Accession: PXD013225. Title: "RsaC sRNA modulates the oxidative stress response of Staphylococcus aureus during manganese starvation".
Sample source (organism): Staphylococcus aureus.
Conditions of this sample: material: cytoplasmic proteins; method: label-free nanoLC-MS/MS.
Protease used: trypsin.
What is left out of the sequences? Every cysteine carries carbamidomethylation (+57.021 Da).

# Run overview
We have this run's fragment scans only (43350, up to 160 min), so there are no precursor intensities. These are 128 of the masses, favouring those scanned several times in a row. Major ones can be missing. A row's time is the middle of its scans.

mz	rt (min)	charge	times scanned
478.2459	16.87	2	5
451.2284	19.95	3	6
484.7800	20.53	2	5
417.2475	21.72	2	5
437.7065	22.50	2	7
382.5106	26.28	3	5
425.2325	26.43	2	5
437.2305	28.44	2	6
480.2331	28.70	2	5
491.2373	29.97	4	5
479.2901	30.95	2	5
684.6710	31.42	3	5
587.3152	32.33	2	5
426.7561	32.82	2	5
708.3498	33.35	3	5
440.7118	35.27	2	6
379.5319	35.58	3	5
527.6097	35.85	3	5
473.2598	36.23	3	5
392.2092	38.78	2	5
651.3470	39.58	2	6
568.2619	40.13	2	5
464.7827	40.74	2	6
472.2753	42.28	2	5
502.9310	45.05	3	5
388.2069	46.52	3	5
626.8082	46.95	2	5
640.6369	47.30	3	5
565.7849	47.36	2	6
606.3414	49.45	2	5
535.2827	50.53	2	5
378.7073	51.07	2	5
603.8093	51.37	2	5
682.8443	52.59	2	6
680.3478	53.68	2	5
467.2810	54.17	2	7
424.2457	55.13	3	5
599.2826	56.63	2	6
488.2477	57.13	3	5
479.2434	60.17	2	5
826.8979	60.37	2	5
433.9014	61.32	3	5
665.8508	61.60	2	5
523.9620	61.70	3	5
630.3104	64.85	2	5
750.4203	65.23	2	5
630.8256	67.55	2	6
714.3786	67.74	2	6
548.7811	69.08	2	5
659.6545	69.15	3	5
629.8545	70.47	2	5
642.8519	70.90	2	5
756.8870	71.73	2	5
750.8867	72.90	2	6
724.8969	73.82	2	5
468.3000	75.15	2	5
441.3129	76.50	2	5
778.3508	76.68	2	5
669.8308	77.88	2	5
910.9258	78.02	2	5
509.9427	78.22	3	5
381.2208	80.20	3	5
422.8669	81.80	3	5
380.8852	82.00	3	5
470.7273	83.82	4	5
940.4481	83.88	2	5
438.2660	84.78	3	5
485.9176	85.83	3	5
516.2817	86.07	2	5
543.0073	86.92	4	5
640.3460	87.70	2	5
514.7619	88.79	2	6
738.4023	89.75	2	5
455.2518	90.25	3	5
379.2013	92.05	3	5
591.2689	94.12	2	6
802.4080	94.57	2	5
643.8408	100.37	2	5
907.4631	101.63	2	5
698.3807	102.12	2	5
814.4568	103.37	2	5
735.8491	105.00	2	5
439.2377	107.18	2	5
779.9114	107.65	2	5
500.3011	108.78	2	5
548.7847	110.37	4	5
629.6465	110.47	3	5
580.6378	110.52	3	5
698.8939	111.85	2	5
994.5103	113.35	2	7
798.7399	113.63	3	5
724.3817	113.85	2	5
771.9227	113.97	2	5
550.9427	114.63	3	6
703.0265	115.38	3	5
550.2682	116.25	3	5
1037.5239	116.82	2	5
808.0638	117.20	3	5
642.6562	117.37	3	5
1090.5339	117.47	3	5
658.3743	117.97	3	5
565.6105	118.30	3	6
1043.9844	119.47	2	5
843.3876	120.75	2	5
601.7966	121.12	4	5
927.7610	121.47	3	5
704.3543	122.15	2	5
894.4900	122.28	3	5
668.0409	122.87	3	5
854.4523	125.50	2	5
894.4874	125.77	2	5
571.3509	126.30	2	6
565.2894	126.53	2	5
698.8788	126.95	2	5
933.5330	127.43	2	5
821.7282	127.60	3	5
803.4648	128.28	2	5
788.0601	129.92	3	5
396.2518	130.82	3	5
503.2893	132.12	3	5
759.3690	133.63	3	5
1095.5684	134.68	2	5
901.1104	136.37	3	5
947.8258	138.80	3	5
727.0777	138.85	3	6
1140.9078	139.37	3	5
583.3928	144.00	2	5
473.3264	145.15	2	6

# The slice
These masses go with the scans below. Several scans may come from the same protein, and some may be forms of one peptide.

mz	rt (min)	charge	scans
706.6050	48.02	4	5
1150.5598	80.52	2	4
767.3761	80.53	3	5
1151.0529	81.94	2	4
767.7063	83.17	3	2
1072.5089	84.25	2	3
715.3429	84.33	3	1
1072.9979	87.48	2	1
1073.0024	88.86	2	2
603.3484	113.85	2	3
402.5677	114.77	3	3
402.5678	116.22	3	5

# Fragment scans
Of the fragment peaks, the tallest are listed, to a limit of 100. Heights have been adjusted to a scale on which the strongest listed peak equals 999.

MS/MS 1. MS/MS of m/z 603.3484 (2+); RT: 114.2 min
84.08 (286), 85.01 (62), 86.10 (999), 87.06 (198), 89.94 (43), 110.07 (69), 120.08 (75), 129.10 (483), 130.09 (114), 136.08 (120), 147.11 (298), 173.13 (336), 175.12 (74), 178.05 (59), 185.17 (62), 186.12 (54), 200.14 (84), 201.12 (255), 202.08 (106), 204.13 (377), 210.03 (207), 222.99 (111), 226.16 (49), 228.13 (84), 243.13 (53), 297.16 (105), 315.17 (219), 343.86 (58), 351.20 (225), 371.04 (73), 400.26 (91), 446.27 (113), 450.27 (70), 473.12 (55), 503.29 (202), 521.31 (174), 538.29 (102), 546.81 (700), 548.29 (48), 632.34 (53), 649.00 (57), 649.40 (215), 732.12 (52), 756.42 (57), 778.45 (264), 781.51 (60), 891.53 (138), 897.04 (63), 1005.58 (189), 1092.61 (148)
Best hit: ISNLEKAVFGK (prob. 0.99)
Assignments: immonium L/I 86.10, y(10)^2 546.81, y(1)-H2O 129.10, y(2) 204.13, a(2) 173.13, y(1) 147.11, immonium K-NH3 84.08, y(7) 778.45, b(2) 201.12, y(3) 351.20, b(3) 315.17, y(6) 649.40, y(9)^2 503.29, immonium N 87.06, y(9) 1005.58, y(5) 521.31, y(10) 1092.61, y(8) 891.53, y(1)-NH3 130.09, y(8)^2 446.27, internal SN 202.08, b(3)-H2O 297.16, y(10)-NH3^2 538.29, internal KA 200.14, internal NL 228.13, immonium F 120.08, y(4) 450.27, b(7) 756.42, y(2)-H2O 186.12, internal LE 243.13

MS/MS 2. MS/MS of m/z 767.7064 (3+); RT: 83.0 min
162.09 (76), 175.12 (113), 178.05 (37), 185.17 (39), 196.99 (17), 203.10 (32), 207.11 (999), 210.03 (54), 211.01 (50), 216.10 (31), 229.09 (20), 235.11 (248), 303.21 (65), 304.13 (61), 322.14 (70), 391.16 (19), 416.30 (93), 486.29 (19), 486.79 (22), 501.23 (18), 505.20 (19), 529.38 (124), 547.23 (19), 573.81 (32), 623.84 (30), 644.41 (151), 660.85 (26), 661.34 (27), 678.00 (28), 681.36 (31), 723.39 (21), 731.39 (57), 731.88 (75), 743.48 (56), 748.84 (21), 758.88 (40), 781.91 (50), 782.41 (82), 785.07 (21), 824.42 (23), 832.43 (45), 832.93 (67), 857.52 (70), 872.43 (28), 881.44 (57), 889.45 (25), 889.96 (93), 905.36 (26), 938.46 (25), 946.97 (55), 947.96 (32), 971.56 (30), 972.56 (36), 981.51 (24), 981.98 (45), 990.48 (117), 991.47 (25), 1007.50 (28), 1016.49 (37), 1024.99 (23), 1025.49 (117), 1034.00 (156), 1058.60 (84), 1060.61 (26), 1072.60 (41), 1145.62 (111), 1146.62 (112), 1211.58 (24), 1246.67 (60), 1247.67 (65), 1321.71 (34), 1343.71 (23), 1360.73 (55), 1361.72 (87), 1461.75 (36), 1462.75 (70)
Best hit: SFSSNNTTTN[+0.9840]TSSNNVDILKR (prob. 0.75); alternatively SFSSNN[+0.9840]TTTNTSSNNVDILKR (prob. 0.15); alternatively SFSSN[+0.9840]NTTTNTSSNNVDILKR (prob. 0.05)
The doubt is over which residue is modified.
Assignments, assuming the first: a(2) 207.11, b(2) 235.11, y(19)^2 1034.00, y(5) 644.41, y(4) 529.38, y(19)-NH3^2 1025.49, y(18)^2 990.48, y(1) 175.12, y(10) M+1 1146.62, y(10) 1145.62, y(16)^2 889.96, y(3) 416.30, y(12) 1361.72, y(9) 1058.60, y(14)^2 782.41, y(13)^2 731.88, y(13) 1462.75, y(7) 857.52, b(3) 322.14, y(15)^2 832.93, y(11) M+1 1247.67, y(2) 303.21, b(3)-H2O 304.13, y(11) 1246.67, y(16)-NH3^2 881.44, y(6) 743.48, y(17)^2 946.97, y(18)-NH3^2 981.98, y(8) M+1 972.56, internal TT 203.10, y(12)^2 681.36, internal NT 216.10, y(11)^2 623.84, y(8) 971.56, y(17)-NH3^2 938.46, y(15)-NH3^2 824.42, y(19)-H2O^2 1024.99, y(8)^2 M+1 486.79, internal NN 229.09, b(4)-H2O 391.16, y(8)^2 486.29, b(5)-H2O 505.20

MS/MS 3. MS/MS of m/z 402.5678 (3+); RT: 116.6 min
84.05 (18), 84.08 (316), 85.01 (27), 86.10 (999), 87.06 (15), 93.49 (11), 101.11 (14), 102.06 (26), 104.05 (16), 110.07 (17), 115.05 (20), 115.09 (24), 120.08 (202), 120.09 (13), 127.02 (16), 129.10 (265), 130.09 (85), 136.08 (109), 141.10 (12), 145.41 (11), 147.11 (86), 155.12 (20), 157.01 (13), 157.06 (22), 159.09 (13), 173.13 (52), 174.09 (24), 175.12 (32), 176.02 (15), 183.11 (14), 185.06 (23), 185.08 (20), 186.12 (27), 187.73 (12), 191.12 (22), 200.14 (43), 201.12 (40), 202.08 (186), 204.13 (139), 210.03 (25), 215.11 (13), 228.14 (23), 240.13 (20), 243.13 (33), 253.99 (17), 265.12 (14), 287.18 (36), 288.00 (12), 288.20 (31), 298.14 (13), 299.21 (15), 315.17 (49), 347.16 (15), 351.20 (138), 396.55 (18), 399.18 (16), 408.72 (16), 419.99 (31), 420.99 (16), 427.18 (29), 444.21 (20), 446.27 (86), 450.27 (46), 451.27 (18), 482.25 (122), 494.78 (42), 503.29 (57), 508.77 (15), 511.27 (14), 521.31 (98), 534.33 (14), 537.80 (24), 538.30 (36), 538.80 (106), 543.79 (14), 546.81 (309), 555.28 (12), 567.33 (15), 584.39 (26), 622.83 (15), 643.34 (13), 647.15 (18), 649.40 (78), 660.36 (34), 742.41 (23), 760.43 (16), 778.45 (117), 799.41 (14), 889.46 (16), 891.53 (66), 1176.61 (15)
The same neutral mass as scan 1, in a different charge state, but 2 min later. The peaks in common include that scan's y(4), y(5), y(6), y(7), y(8), y(8)^2, y(9)^2 and y(10)^2.
Best hit: ISNLEKAVFGK (prob. 0.99)
Assignments: immonium L/I 86.10, immonium K-NH3 84.08, y(10)^2 546.81, y(1)-H2O 129.10, immonium F 120.08, internal SN 202.08, y(2) 204.13, y(3) 351.20, y(7) 778.45, y(5) 521.31, y(8)^2 446.27, y(1) 147.11, y(1)-NH3 130.09, y(6) 649.40, y(8) 891.53, y(9)^2 503.29, a(2) 173.13, b(3) 315.17, y(4) 450.27, internal KA 200.14, y(9)-NH3^2 494.78, b(2) 201.12, y(10)-NH3^2 538.30, internal LE 243.13, y(2)-H2O 186.12, immonium E 102.06, y(10)-H2O^2 537.80, internal SN-CO 174.09, internal NL 228.14, internal SNLE 444.21, immonium E-H2O 84.05, y(7)-H2O 760.43, immonium N 87.06, internal KAV 299.21, immonium K 101.11, b(2)-H2O 183.11, b(3)-NH3 298.14

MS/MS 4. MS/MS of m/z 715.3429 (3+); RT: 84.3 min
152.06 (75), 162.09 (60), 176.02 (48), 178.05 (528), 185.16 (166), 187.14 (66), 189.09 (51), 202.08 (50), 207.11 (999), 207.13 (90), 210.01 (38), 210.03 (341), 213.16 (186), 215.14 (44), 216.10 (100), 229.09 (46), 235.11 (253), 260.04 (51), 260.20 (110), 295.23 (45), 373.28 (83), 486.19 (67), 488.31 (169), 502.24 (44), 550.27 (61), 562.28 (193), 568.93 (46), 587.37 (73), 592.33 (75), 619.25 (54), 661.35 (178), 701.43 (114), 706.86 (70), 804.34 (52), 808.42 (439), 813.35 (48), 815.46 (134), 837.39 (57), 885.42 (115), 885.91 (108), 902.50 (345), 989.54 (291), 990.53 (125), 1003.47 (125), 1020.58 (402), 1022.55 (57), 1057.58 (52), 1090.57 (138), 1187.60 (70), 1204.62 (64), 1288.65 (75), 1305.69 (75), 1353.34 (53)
Best hit: SFSSNNTTTNTSSNNVDILK (prob. 0.99)
Assignments: a(2) 207.11, y(8) 902.50, b(2) 235.11, y(4) 488.31, y(10) 1090.57, y(7) 815.46, y(6) 701.43, y(2) 260.20, internal NT 216.10, y(3) 373.28, y(12)-NH3 1288.65, y(5) 587.37, y(11)-NH3 1187.60, y(3)^2 187.14, y(11) 1204.62, b(6)-H2O 619.25, internal TS 189.09, internal SN 202.08, internal NN 229.09

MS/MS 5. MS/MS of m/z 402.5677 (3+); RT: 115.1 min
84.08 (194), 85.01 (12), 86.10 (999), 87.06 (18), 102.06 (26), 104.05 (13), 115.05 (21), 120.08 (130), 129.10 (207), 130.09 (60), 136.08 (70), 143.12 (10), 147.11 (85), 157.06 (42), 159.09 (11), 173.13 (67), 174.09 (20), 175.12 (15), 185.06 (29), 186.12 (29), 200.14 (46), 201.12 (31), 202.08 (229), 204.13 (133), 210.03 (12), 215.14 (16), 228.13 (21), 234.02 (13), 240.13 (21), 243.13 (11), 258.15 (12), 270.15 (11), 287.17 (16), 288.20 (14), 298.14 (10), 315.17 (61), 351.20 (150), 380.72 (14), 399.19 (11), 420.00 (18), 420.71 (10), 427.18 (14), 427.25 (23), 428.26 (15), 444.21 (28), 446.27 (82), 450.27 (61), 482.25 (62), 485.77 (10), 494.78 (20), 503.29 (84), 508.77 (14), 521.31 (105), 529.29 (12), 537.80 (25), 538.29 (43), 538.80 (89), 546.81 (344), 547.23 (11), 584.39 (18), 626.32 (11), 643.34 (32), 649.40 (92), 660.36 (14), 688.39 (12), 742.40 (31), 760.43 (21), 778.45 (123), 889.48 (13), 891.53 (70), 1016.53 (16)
Same precursor as scan 3. Recurring here: scan 3's y(4), y(5), y(6), y(7), y(8), y(8)^2, y(9)^2 and y(10)^2.
Best hit: ISNLEKAVFGK (prob. 0.99)
Assignments: immonium L/I 86.10, y(10)^2 546.81, internal SN 202.08, y(1)-H2O 129.10, immonium K-NH3 84.08, y(3) 351.20, y(2) 204.13, immonium F 120.08, y(7) 778.45, y(5) 521.31, y(6) 649.40, y(1) 147.11, y(9)^2 503.29, y(8)^2 446.27, y(8) 891.53, a(2) 173.13, y(4) 450.27, b(3) 315.17, y(1)-NH3 130.09, internal KA 200.14, y(10)-NH3^2 538.29, b(2) 201.12, y(2)-H2O 186.12, internal SNLE 444.21, immonium E 102.06, y(10)-H2O^2 537.80, internal EK-H2O 240.13, internal NL 228.13, y(7)-H2O 760.43, internal SN-CO 174.09, y(9)-NH3^2 494.78, immonium N 87.06, a(3) 287.17, internal LE-CO 215.14, y(7)-H2O^2 380.72, internal EK 258.15, internal LE 243.13, b(3)-NH3 298.14

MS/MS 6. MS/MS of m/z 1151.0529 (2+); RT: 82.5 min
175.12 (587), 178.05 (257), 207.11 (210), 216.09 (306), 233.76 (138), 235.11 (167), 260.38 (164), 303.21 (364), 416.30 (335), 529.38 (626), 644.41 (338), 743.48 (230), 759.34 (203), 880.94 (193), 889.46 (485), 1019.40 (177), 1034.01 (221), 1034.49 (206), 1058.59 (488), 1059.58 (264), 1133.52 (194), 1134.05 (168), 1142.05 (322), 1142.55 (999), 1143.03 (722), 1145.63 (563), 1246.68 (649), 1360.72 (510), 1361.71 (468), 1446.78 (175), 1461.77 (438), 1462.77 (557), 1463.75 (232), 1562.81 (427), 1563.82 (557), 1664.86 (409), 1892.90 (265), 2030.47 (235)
Best hit: SFSSN[+0.9840]NTTTNTSSNNVDILKR (prob. 0.85); alternatively SFSSNNTTTN[+0.9840]TSSNNVDILKR (prob. 0.05)
The doubt is over which residue is modified.
Assignments, assuming the first: parent-NH3^2 1142.55, y(11) 1246.68, y(4) 529.38, y(1) 175.12, y(10) 1145.63, y(13) M+1 1462.77, y(14) M+1 1563.82, y(12) 1360.72, y(9) 1058.59, y(16)^2 889.46, y(13) 1461.77, y(14) 1562.81, y(2) 303.21, y(5) 644.41, y(3) 416.30, parent-H2O^2 1142.05, y(6) 743.48, y(19)^2 1034.01, a(2) 207.11, y(16)-NH3^2 880.94, b(2) 235.11

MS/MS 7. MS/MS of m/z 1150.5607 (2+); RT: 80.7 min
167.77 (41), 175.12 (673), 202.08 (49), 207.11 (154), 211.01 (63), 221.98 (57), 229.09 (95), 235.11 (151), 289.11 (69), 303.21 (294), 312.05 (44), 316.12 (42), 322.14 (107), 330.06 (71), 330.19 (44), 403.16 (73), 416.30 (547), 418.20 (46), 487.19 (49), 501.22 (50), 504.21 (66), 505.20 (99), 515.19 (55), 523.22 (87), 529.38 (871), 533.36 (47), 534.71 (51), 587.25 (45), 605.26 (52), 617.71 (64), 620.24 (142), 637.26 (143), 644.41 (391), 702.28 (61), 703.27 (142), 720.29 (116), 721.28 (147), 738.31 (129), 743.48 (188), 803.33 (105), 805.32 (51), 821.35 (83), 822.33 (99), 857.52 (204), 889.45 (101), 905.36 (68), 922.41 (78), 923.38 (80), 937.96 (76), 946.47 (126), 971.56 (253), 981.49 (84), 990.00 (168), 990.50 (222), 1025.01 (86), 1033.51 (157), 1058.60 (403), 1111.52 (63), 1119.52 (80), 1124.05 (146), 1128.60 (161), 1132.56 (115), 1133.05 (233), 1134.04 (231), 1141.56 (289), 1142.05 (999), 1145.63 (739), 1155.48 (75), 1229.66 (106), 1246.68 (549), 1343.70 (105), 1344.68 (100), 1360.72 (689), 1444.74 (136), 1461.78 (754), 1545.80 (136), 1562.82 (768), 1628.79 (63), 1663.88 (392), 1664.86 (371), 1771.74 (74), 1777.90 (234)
Against scan 6, this peptide measures about 0.98 Da lighter. Recurring here: that scan's y(6), y(9), y(10), y(11), y(12), y(13), y(14) and y(16)^2. Moved by the same mass, divided by the ion's charge: scan 6's y(19)^2 to 1033.51.
Best hit: SFSSNNTTTNTSSNNVDILKR (prob. 0.99)
Assignments: parent-NH3^2 1142.05, y(4) 529.38, y(14) 1562.82, y(13) 1461.78, y(10) 1145.63, y(12) 1360.72, y(1) 175.12, y(11) 1246.68, y(3) 416.30, y(9) 1058.60, y(15) 1663.88, y(5) 644.41, y(2) 303.21, parent-H2O^2 1141.56, y(8) 971.56, y(16) 1777.90, y(18)^2 M+1 990.50, y(7) 857.52, y(6) 743.48, y(18)^2 990.00, y(10)-NH3 1128.60, y(19)^2 1033.51, a(2) 207.11, b(2) 235.11, b(7)-NH3 721.28, b(6) 637.26, b(6)-NH3 620.24, y(13)-NH3 1444.74, y(14)-NH3 1545.80, b(7) 738.31, y(17)^2 946.47, b(7)-H2O 720.29, b(3) 322.14, y(11)-NH3 1229.66, y(12)-NH3 1343.70, y(16)^2 889.45, b(5)-H2O 505.20, b(8)-NH3 822.33, internal NN 229.09, b(5) 523.22, y(18)-NH3^2 981.49, b(8)-H2O 821.35, b(9)-NH3 923.38, y(17)-NH3^2 937.96, b(17) 1771.74, internal SSNN 403.16, internal SSN 289.11, internal SN 202.08, internal SNN 316.12

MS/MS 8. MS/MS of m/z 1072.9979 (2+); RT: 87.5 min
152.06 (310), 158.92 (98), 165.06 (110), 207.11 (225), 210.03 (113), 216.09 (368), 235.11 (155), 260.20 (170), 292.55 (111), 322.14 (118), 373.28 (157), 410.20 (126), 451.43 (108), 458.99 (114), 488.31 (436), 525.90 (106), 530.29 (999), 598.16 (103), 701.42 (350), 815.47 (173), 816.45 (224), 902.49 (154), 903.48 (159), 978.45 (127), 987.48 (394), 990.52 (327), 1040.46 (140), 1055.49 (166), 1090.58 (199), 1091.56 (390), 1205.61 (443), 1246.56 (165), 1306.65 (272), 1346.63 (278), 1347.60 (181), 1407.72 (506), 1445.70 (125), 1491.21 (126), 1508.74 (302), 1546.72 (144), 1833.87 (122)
Against scan 4, the neutral mass is about 0.97 Da heavier. The peaks in common include scan 4's b(2), y(2), y(3), y(4) and y(6). Shifted by that mass: scan 4's y(7) to 816.45, y(8) to 903.48, y(10) to 1091.56, y(11) to 1205.61.
Best hit: SFSSNNTTTNTSSN[+0.9840]NVDILK (prob. 0.95)
Assignments: y(13) 1407.72, y(11) 1205.61, y(4) 488.31, y(10) 1091.56, y(6) 701.42, y(9) 990.52, y(14) 1508.74, y(12) 1306.65, a(2) 207.11, y(7) 816.45, y(2) 260.20, y(8) 903.48, y(3) 373.28, b(2) 235.11, b(3) 322.14

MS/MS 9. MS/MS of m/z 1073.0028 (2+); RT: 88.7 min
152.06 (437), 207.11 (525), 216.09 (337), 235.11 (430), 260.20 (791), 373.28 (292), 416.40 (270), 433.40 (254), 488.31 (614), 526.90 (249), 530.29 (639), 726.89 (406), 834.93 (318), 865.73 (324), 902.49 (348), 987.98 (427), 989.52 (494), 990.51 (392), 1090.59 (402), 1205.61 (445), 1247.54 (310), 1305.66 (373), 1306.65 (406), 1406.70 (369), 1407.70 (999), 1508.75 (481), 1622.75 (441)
The same precursor as scan 8. A modification may sit on another residue here, which would move the fragments between the two sites. Recurring here: that scan's b(2), y(2), y(3), y(4), y(11), y(12), y(13) and y(14).
Best hit: SFSSNNTTTN[+0.9840]TSSNNVDILK (prob. 0.98)
Assignments: y(13) 1407.70, y(2) 260.20, y(4) 488.31, a(2) 207.11, y(9) 989.52, y(14) 1508.75, y(11) 1205.61, b(2) 235.11, y(12) 1306.65, y(10) 1090.59, y(8) 902.49, y(3) 373.28

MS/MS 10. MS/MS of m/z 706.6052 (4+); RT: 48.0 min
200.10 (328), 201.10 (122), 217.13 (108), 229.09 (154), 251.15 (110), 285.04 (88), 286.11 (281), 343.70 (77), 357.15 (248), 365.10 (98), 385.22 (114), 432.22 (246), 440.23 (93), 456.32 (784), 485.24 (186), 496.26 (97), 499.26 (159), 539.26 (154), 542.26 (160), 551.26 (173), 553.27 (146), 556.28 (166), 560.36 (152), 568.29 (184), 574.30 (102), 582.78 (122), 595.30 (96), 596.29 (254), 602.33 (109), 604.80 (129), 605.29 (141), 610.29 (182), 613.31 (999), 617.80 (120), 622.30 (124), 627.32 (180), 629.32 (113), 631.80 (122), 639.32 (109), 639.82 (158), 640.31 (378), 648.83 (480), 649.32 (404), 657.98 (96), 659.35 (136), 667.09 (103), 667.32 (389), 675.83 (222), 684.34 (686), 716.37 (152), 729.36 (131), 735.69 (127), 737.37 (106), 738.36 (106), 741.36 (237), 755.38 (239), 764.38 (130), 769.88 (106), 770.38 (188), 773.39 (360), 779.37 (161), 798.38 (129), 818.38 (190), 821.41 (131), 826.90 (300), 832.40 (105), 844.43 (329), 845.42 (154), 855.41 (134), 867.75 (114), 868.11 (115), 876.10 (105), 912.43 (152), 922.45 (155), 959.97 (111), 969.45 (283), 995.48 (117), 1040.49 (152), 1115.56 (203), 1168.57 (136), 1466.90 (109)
Best hit: no confident match

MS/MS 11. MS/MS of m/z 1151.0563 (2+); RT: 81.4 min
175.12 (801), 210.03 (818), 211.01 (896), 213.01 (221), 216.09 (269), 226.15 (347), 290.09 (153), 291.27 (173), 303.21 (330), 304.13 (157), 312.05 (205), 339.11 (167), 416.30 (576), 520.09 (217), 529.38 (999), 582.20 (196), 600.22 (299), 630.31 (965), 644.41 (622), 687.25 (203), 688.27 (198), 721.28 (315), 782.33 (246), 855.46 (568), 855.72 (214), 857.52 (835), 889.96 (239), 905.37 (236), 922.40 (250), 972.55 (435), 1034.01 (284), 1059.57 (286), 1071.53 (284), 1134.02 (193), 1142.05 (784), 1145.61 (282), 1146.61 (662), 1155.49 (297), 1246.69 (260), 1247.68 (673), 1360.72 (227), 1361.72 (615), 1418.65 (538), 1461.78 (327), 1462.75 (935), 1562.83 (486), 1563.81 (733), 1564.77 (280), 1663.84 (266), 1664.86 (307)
Same precursor as scan 6. A modification may sit on another residue here, which would move the fragments between the two sites. Shared peaks include scan 6's y(1), y(2), y(3), y(4), y(5) and y(19)^2.
Best hit: SFSSNNTTTNTSSN[+0.9840]NVDILKR (prob. 0.98)
Assignments: y(4) 529.38, y(13) 1462.75, y(7) 857.52, y(1) 175.12, parent-H2O^2 1142.05, y(14) 1563.81, y(11) 1247.68, y(10) 1146.61, y(5) 644.41, y(12) 1361.72, y(3) 416.30, y(8) 972.55, y(2) 303.21, b(7)-NH3 721.28, y(15) 1664.86, b(11) 1155.49, y(9) 1059.57, y(19)^2 1034.01, b(9)-H2O 922.40, y(16)^2 889.96, b(3)-H2O 304.13

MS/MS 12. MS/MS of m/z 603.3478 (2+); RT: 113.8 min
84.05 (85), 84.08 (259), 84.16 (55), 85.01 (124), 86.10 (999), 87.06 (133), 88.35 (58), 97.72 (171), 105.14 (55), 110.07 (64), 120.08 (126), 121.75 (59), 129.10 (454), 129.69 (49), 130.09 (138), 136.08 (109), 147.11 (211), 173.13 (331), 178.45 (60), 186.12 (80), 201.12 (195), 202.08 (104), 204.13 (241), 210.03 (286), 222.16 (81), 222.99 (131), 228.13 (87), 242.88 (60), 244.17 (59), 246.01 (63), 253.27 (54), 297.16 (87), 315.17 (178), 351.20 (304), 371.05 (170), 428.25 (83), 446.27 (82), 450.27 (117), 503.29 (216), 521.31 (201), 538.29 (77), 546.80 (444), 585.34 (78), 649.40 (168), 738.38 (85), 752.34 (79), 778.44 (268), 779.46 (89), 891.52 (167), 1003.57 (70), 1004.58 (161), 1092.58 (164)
The same neutral mass as scan 5, at another charge. Shared peaks include that scan's y(4), y(5), y(6), y(7), y(8), y(8)^2, y(9)^2 and y(10)^2.
Best hit: ISNLEKAVFGK (prob. 0.99)
Assignments: immonium L/I 86.10, y(1)-H2O 129.10, y(10)^2 546.80, a(2) 173.13, y(3) 351.20, y(7) 778.44, immonium K-NH3 84.08, y(2) 204.13, y(9)^2 503.29, y(1) 147.11, y(5) 521.31, b(2) 201.12, b(3) 315.17, y(6) 649.40, y(8) 891.52, y(1)-NH3 130.09, immonium N 87.06, immonium F 120.08, y(4) 450.27, internal SN 202.08, internal NL 228.13, b(3)-H2O 297.16, immonium E-H2O 84.05, b(4) 428.25, y(8)^2 446.27, y(2)-H2O 186.12, y(10)-NH3^2 538.29

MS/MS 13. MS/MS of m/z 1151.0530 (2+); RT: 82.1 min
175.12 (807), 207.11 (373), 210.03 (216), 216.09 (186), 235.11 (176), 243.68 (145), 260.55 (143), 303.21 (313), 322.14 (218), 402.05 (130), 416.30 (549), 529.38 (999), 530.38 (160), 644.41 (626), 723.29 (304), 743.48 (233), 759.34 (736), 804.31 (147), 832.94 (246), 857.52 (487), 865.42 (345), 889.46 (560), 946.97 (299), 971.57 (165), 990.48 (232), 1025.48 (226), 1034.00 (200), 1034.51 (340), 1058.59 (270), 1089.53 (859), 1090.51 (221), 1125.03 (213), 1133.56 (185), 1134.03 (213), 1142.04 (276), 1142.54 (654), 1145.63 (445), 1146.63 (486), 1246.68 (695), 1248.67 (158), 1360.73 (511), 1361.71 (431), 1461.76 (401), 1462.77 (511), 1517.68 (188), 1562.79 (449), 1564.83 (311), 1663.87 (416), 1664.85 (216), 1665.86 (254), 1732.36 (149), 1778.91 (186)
Same precursor as scan 6 and at about the same time. Shared peaks include that scan's y(6), y(9), y(10), y(11), y(12), y(13), y(16)^2 and y(19)^2.
Best hit: SFSSN[+0.9840]NTTTNTSSNNVDILKR (prob. 0.65); alternatively SFSSNN[+0.9840]TTTNTSSNNVDILKR (prob. 0.25); alternatively SFSSNNTTTN[+0.9840]TSSNNVDILKR (prob. 0.10)
The doubt is over which residue is modified.
Assignments, assuming the first: y(4) 529.38, y(1) 175.12, y(11) 1246.68, parent-NH3^2 1142.54, y(5) 644.41, y(16)^2 889.46, y(3) 416.30, y(12) 1360.73, y(13) M+1 1462.77, y(7) 857.52, y(10) M+1 1146.63, y(10) 1145.63, y(15) 1663.87, y(13) 1461.76, a(2) 207.11, y(19)^2 M+1 1034.51, y(2) 303.21, y(17)^2 946.97, parent-H2O^2 1142.04, y(9) 1058.59, y(6) 743.48, y(18)^2 990.48, y(19)-NH3^2 1025.48, b(3) 322.14, y(19)^2 1034.00, b(2) 235.11, y(8) 971.57

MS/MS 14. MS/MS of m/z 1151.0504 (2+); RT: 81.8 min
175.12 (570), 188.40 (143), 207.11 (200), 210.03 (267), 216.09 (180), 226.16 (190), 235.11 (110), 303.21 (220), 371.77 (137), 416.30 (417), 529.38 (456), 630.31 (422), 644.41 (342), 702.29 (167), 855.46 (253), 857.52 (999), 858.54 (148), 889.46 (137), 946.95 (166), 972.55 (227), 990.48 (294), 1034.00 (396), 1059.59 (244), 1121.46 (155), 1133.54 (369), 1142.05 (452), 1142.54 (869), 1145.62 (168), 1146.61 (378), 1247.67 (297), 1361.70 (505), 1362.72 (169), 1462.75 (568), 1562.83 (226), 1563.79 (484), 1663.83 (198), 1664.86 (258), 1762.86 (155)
Same precursor as scan 6. A modification may sit on another residue here, which would move the fragments between the two sites. The peaks in common include that scan's b(2), y(1), y(2), y(3), y(4), y(5) and y(19)^2.
Best hit: SFSSNNTTTNTSSN[+0.9840]NVDILKR (prob. 0.98)
Assignments: y(7) 857.52, parent-NH3^2 1142.54, y(1) 175.12, y(13) 1462.75, y(12) 1361.70, y(14) 1563.79, y(4) 529.38, parent-H2O^2 1142.05, y(3) 416.30, y(19)^2 1034.00, y(10) 1146.61, y(5) 644.41, y(11) 1247.67, y(18)^2 990.48, y(15) 1664.86, y(9) 1059.59, y(8) 972.55, y(2) 303.21, a(2) 207.11, b(2) 235.11

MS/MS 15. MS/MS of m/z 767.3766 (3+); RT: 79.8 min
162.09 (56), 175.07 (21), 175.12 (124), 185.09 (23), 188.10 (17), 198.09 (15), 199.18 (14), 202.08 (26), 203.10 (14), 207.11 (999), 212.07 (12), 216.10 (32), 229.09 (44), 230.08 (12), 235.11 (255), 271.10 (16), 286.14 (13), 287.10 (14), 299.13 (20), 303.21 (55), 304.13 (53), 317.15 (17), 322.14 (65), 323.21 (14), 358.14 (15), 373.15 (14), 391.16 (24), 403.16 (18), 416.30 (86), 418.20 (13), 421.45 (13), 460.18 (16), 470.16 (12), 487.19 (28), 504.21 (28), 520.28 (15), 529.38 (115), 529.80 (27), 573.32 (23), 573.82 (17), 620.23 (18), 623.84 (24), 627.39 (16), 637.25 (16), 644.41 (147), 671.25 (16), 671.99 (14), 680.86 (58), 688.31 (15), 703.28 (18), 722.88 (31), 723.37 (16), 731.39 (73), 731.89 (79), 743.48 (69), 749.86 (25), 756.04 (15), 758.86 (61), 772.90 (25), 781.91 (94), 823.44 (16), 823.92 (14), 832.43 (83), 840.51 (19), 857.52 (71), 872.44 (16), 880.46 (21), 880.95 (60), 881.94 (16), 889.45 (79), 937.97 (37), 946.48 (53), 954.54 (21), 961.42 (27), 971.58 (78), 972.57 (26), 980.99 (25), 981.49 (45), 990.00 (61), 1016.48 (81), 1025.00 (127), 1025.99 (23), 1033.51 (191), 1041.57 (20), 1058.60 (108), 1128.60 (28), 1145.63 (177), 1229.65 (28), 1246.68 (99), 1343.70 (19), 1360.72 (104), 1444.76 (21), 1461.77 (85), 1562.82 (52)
Same neutral mass as scan 7, in a different charge state. Shared peaks include that scan's y(11), y(12), y(13), y(14), y(16)^2, y(17)^2, y(18)^2 and y(19)^2.
Best hit: SFSSNNTTTNTSSNNVDILKR (prob. 0.99)
Assignments: a(2) 207.11, b(2) 235.11, y(19)^2 1033.51, y(10) 1145.63, y(5) 644.41, y(19)-NH3^2 1025.00, y(1) 175.12, y(4) 529.38, y(9) 1058.60, y(12) 1360.72, y(11) 1246.68, y(14)^2 781.91, y(3) 416.30, y(13) 1461.77, y(15)^2 832.43, y(16)^2 889.45, y(13)^2 M+1 731.89, y(8) 971.58, y(13)^2 731.39, y(7) 857.52, y(6) 743.48, b(3) 322.14, y(18)^2 990.00, y(16)-NH3^2 880.95, y(12)^2 680.86, y(2) 303.21, y(17)^2 946.48, b(3)-H2O 304.13, y(14) 1562.82, y(18)-NH3^2 981.49, internal NN 229.09, y(17)-NH3^2 937.97, internal NT 216.10, y(13)-NH3^2 722.88, y(11)-NH3 1229.65, y(10)-NH3 1128.60, y(9)^2 529.80, internal SN 202.08, y(18)-H2O^2 980.99, y(14)-H2O^2 772.90, y(11)^2 623.84, b(4)-H2O 391.16, internal TT-H2O 185.09, y(10)^2 573.32, y(8)-NH3 954.54, y(16)-H2O^2 880.46, y(13)-NH3 1444.76, internal SS 175.07, internal NTT-H2O 299.13, y(9)-NH3 1041.57, y(12)-NH3 1343.70, y(7)-NH3 840.51, internal SSNN 403.16, b(6)-NH3 620.23, internal NTT 317.15, internal NT-CO 188.10, b(6) 637.25, y(15)-H2O^2 823.44, y(5)-NH3 627.39, internal NT-H2O 198.09, y(15)-NH3^2 823.92, internal TT 203.10, internal NTTT 418.20

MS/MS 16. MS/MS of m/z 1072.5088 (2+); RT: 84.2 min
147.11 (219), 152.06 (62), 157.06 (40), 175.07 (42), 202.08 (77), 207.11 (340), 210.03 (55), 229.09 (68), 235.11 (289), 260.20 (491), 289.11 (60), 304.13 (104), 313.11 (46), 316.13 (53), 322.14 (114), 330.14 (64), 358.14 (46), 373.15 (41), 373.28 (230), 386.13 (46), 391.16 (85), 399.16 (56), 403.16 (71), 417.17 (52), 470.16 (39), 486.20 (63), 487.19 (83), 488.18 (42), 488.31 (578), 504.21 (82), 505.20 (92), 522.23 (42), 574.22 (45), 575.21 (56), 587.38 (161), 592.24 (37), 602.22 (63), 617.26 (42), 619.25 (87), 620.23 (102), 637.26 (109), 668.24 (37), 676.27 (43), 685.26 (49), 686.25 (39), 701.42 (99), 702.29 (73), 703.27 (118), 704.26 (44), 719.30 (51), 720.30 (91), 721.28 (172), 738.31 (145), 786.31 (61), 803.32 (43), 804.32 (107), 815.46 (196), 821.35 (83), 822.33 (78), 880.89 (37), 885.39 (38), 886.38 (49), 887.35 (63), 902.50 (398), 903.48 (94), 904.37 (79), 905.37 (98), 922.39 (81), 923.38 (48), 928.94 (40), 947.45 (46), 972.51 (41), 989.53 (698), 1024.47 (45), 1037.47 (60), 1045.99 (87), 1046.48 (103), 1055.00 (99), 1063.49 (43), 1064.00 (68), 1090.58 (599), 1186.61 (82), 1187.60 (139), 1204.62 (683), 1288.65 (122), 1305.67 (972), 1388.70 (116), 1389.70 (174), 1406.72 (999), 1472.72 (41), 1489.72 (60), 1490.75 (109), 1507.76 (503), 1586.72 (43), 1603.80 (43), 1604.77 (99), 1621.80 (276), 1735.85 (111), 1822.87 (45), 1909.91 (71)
The same neutral mass as scan 4, at another charge and at about the same time. Recurring here: that scan's y(3), y(4), y(5), y(6), y(7), y(8), y(10) and y(11).
Best hit: SFSSNNTTTNTSSNNVDILK (prob. 0.99)
Assignments: y(13) 1406.72, y(12) 1305.67, y(9) 989.53, y(11) 1204.62, y(10) 1090.58, y(4) 488.31, y(14) 1507.76, y(2) 260.20, y(8) 902.50, a(2) 207.11, b(2) 235.11, y(15) 1621.80, y(3) 373.28, y(1) 147.11, y(7) 815.46, y(13)-H2O M+1 1389.70, b(7)-NH3 721.28, y(5) 587.38, b(7) 738.31, y(12)-NH3 1288.65, y(13)-H2O 1388.70, b(3) 322.14, y(16) 1735.85, b(6) 637.26, b(3)-H2O 304.13, b(6)-NH3 620.23, y(15)-NH3 1604.77, y(6) 701.42, b(5)-H2O 505.20, b(7)-H2O 720.30, b(6)-H2O 619.25, b(4)-H2O 391.16, b(8)-H2O 821.35, y(11)-H2O 1186.61, b(9)-H2O 922.39, b(8)-NH3 822.33, internal SN 202.08, internal SSNN 403.16, y(18) 1909.91, parent-NH3^2 1064.00, internal NN 229.09, internal NNT 330.14, internal SSN 289.11, internal SNN 316.13, internal SNNT 417.17, b(9)-NH3 923.38, y(17) 1822.87, y(15)-H2O 1603.80, internal SS 175.07, y(9)-NH3 972.51, internal SS-H2O 157.06

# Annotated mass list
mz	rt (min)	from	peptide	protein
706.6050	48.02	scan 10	not assigned	-
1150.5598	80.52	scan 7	SFSSNNTTTNTSSNNVDILKR	gpsB
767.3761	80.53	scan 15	SFSSNNTTTNTSSNNVDILKR	gpsB
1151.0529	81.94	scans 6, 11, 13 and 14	SFSSNNTTTNTSSN[+0.9840]NVDILKR	gpsB
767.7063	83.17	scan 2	SFSSNNTTTN[+0.9840]TSSNNVDILKR (site uncertain)	gpsB
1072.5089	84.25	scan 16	SFSSNNTTTNTSSNNVDILK	gpsB
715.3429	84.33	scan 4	SFSSNNTTTNTSSNNVDILK	gpsB
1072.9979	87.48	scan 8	SFSSNNTTTNTSSN[+0.9840]NVDILK	gpsB
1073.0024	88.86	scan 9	SFSSNNTTTN[+0.9840]TSSNNVDILK	gpsB
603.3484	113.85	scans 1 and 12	ISNLEKAVFGK	gpsB
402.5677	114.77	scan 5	ISNLEKAVFGK	gpsB
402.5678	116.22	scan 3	ISNLEKAVFGK	gpsB

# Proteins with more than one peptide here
- Scans 1, 2, 3, 4, 5, 6, 7, 8, 9, 11, 12, 13, 14, 15 and 16: 3 peptides of Cell cycle protein GpsB (gpsB, Q99U42). These scans cover residues 83-114 of its 114 residues.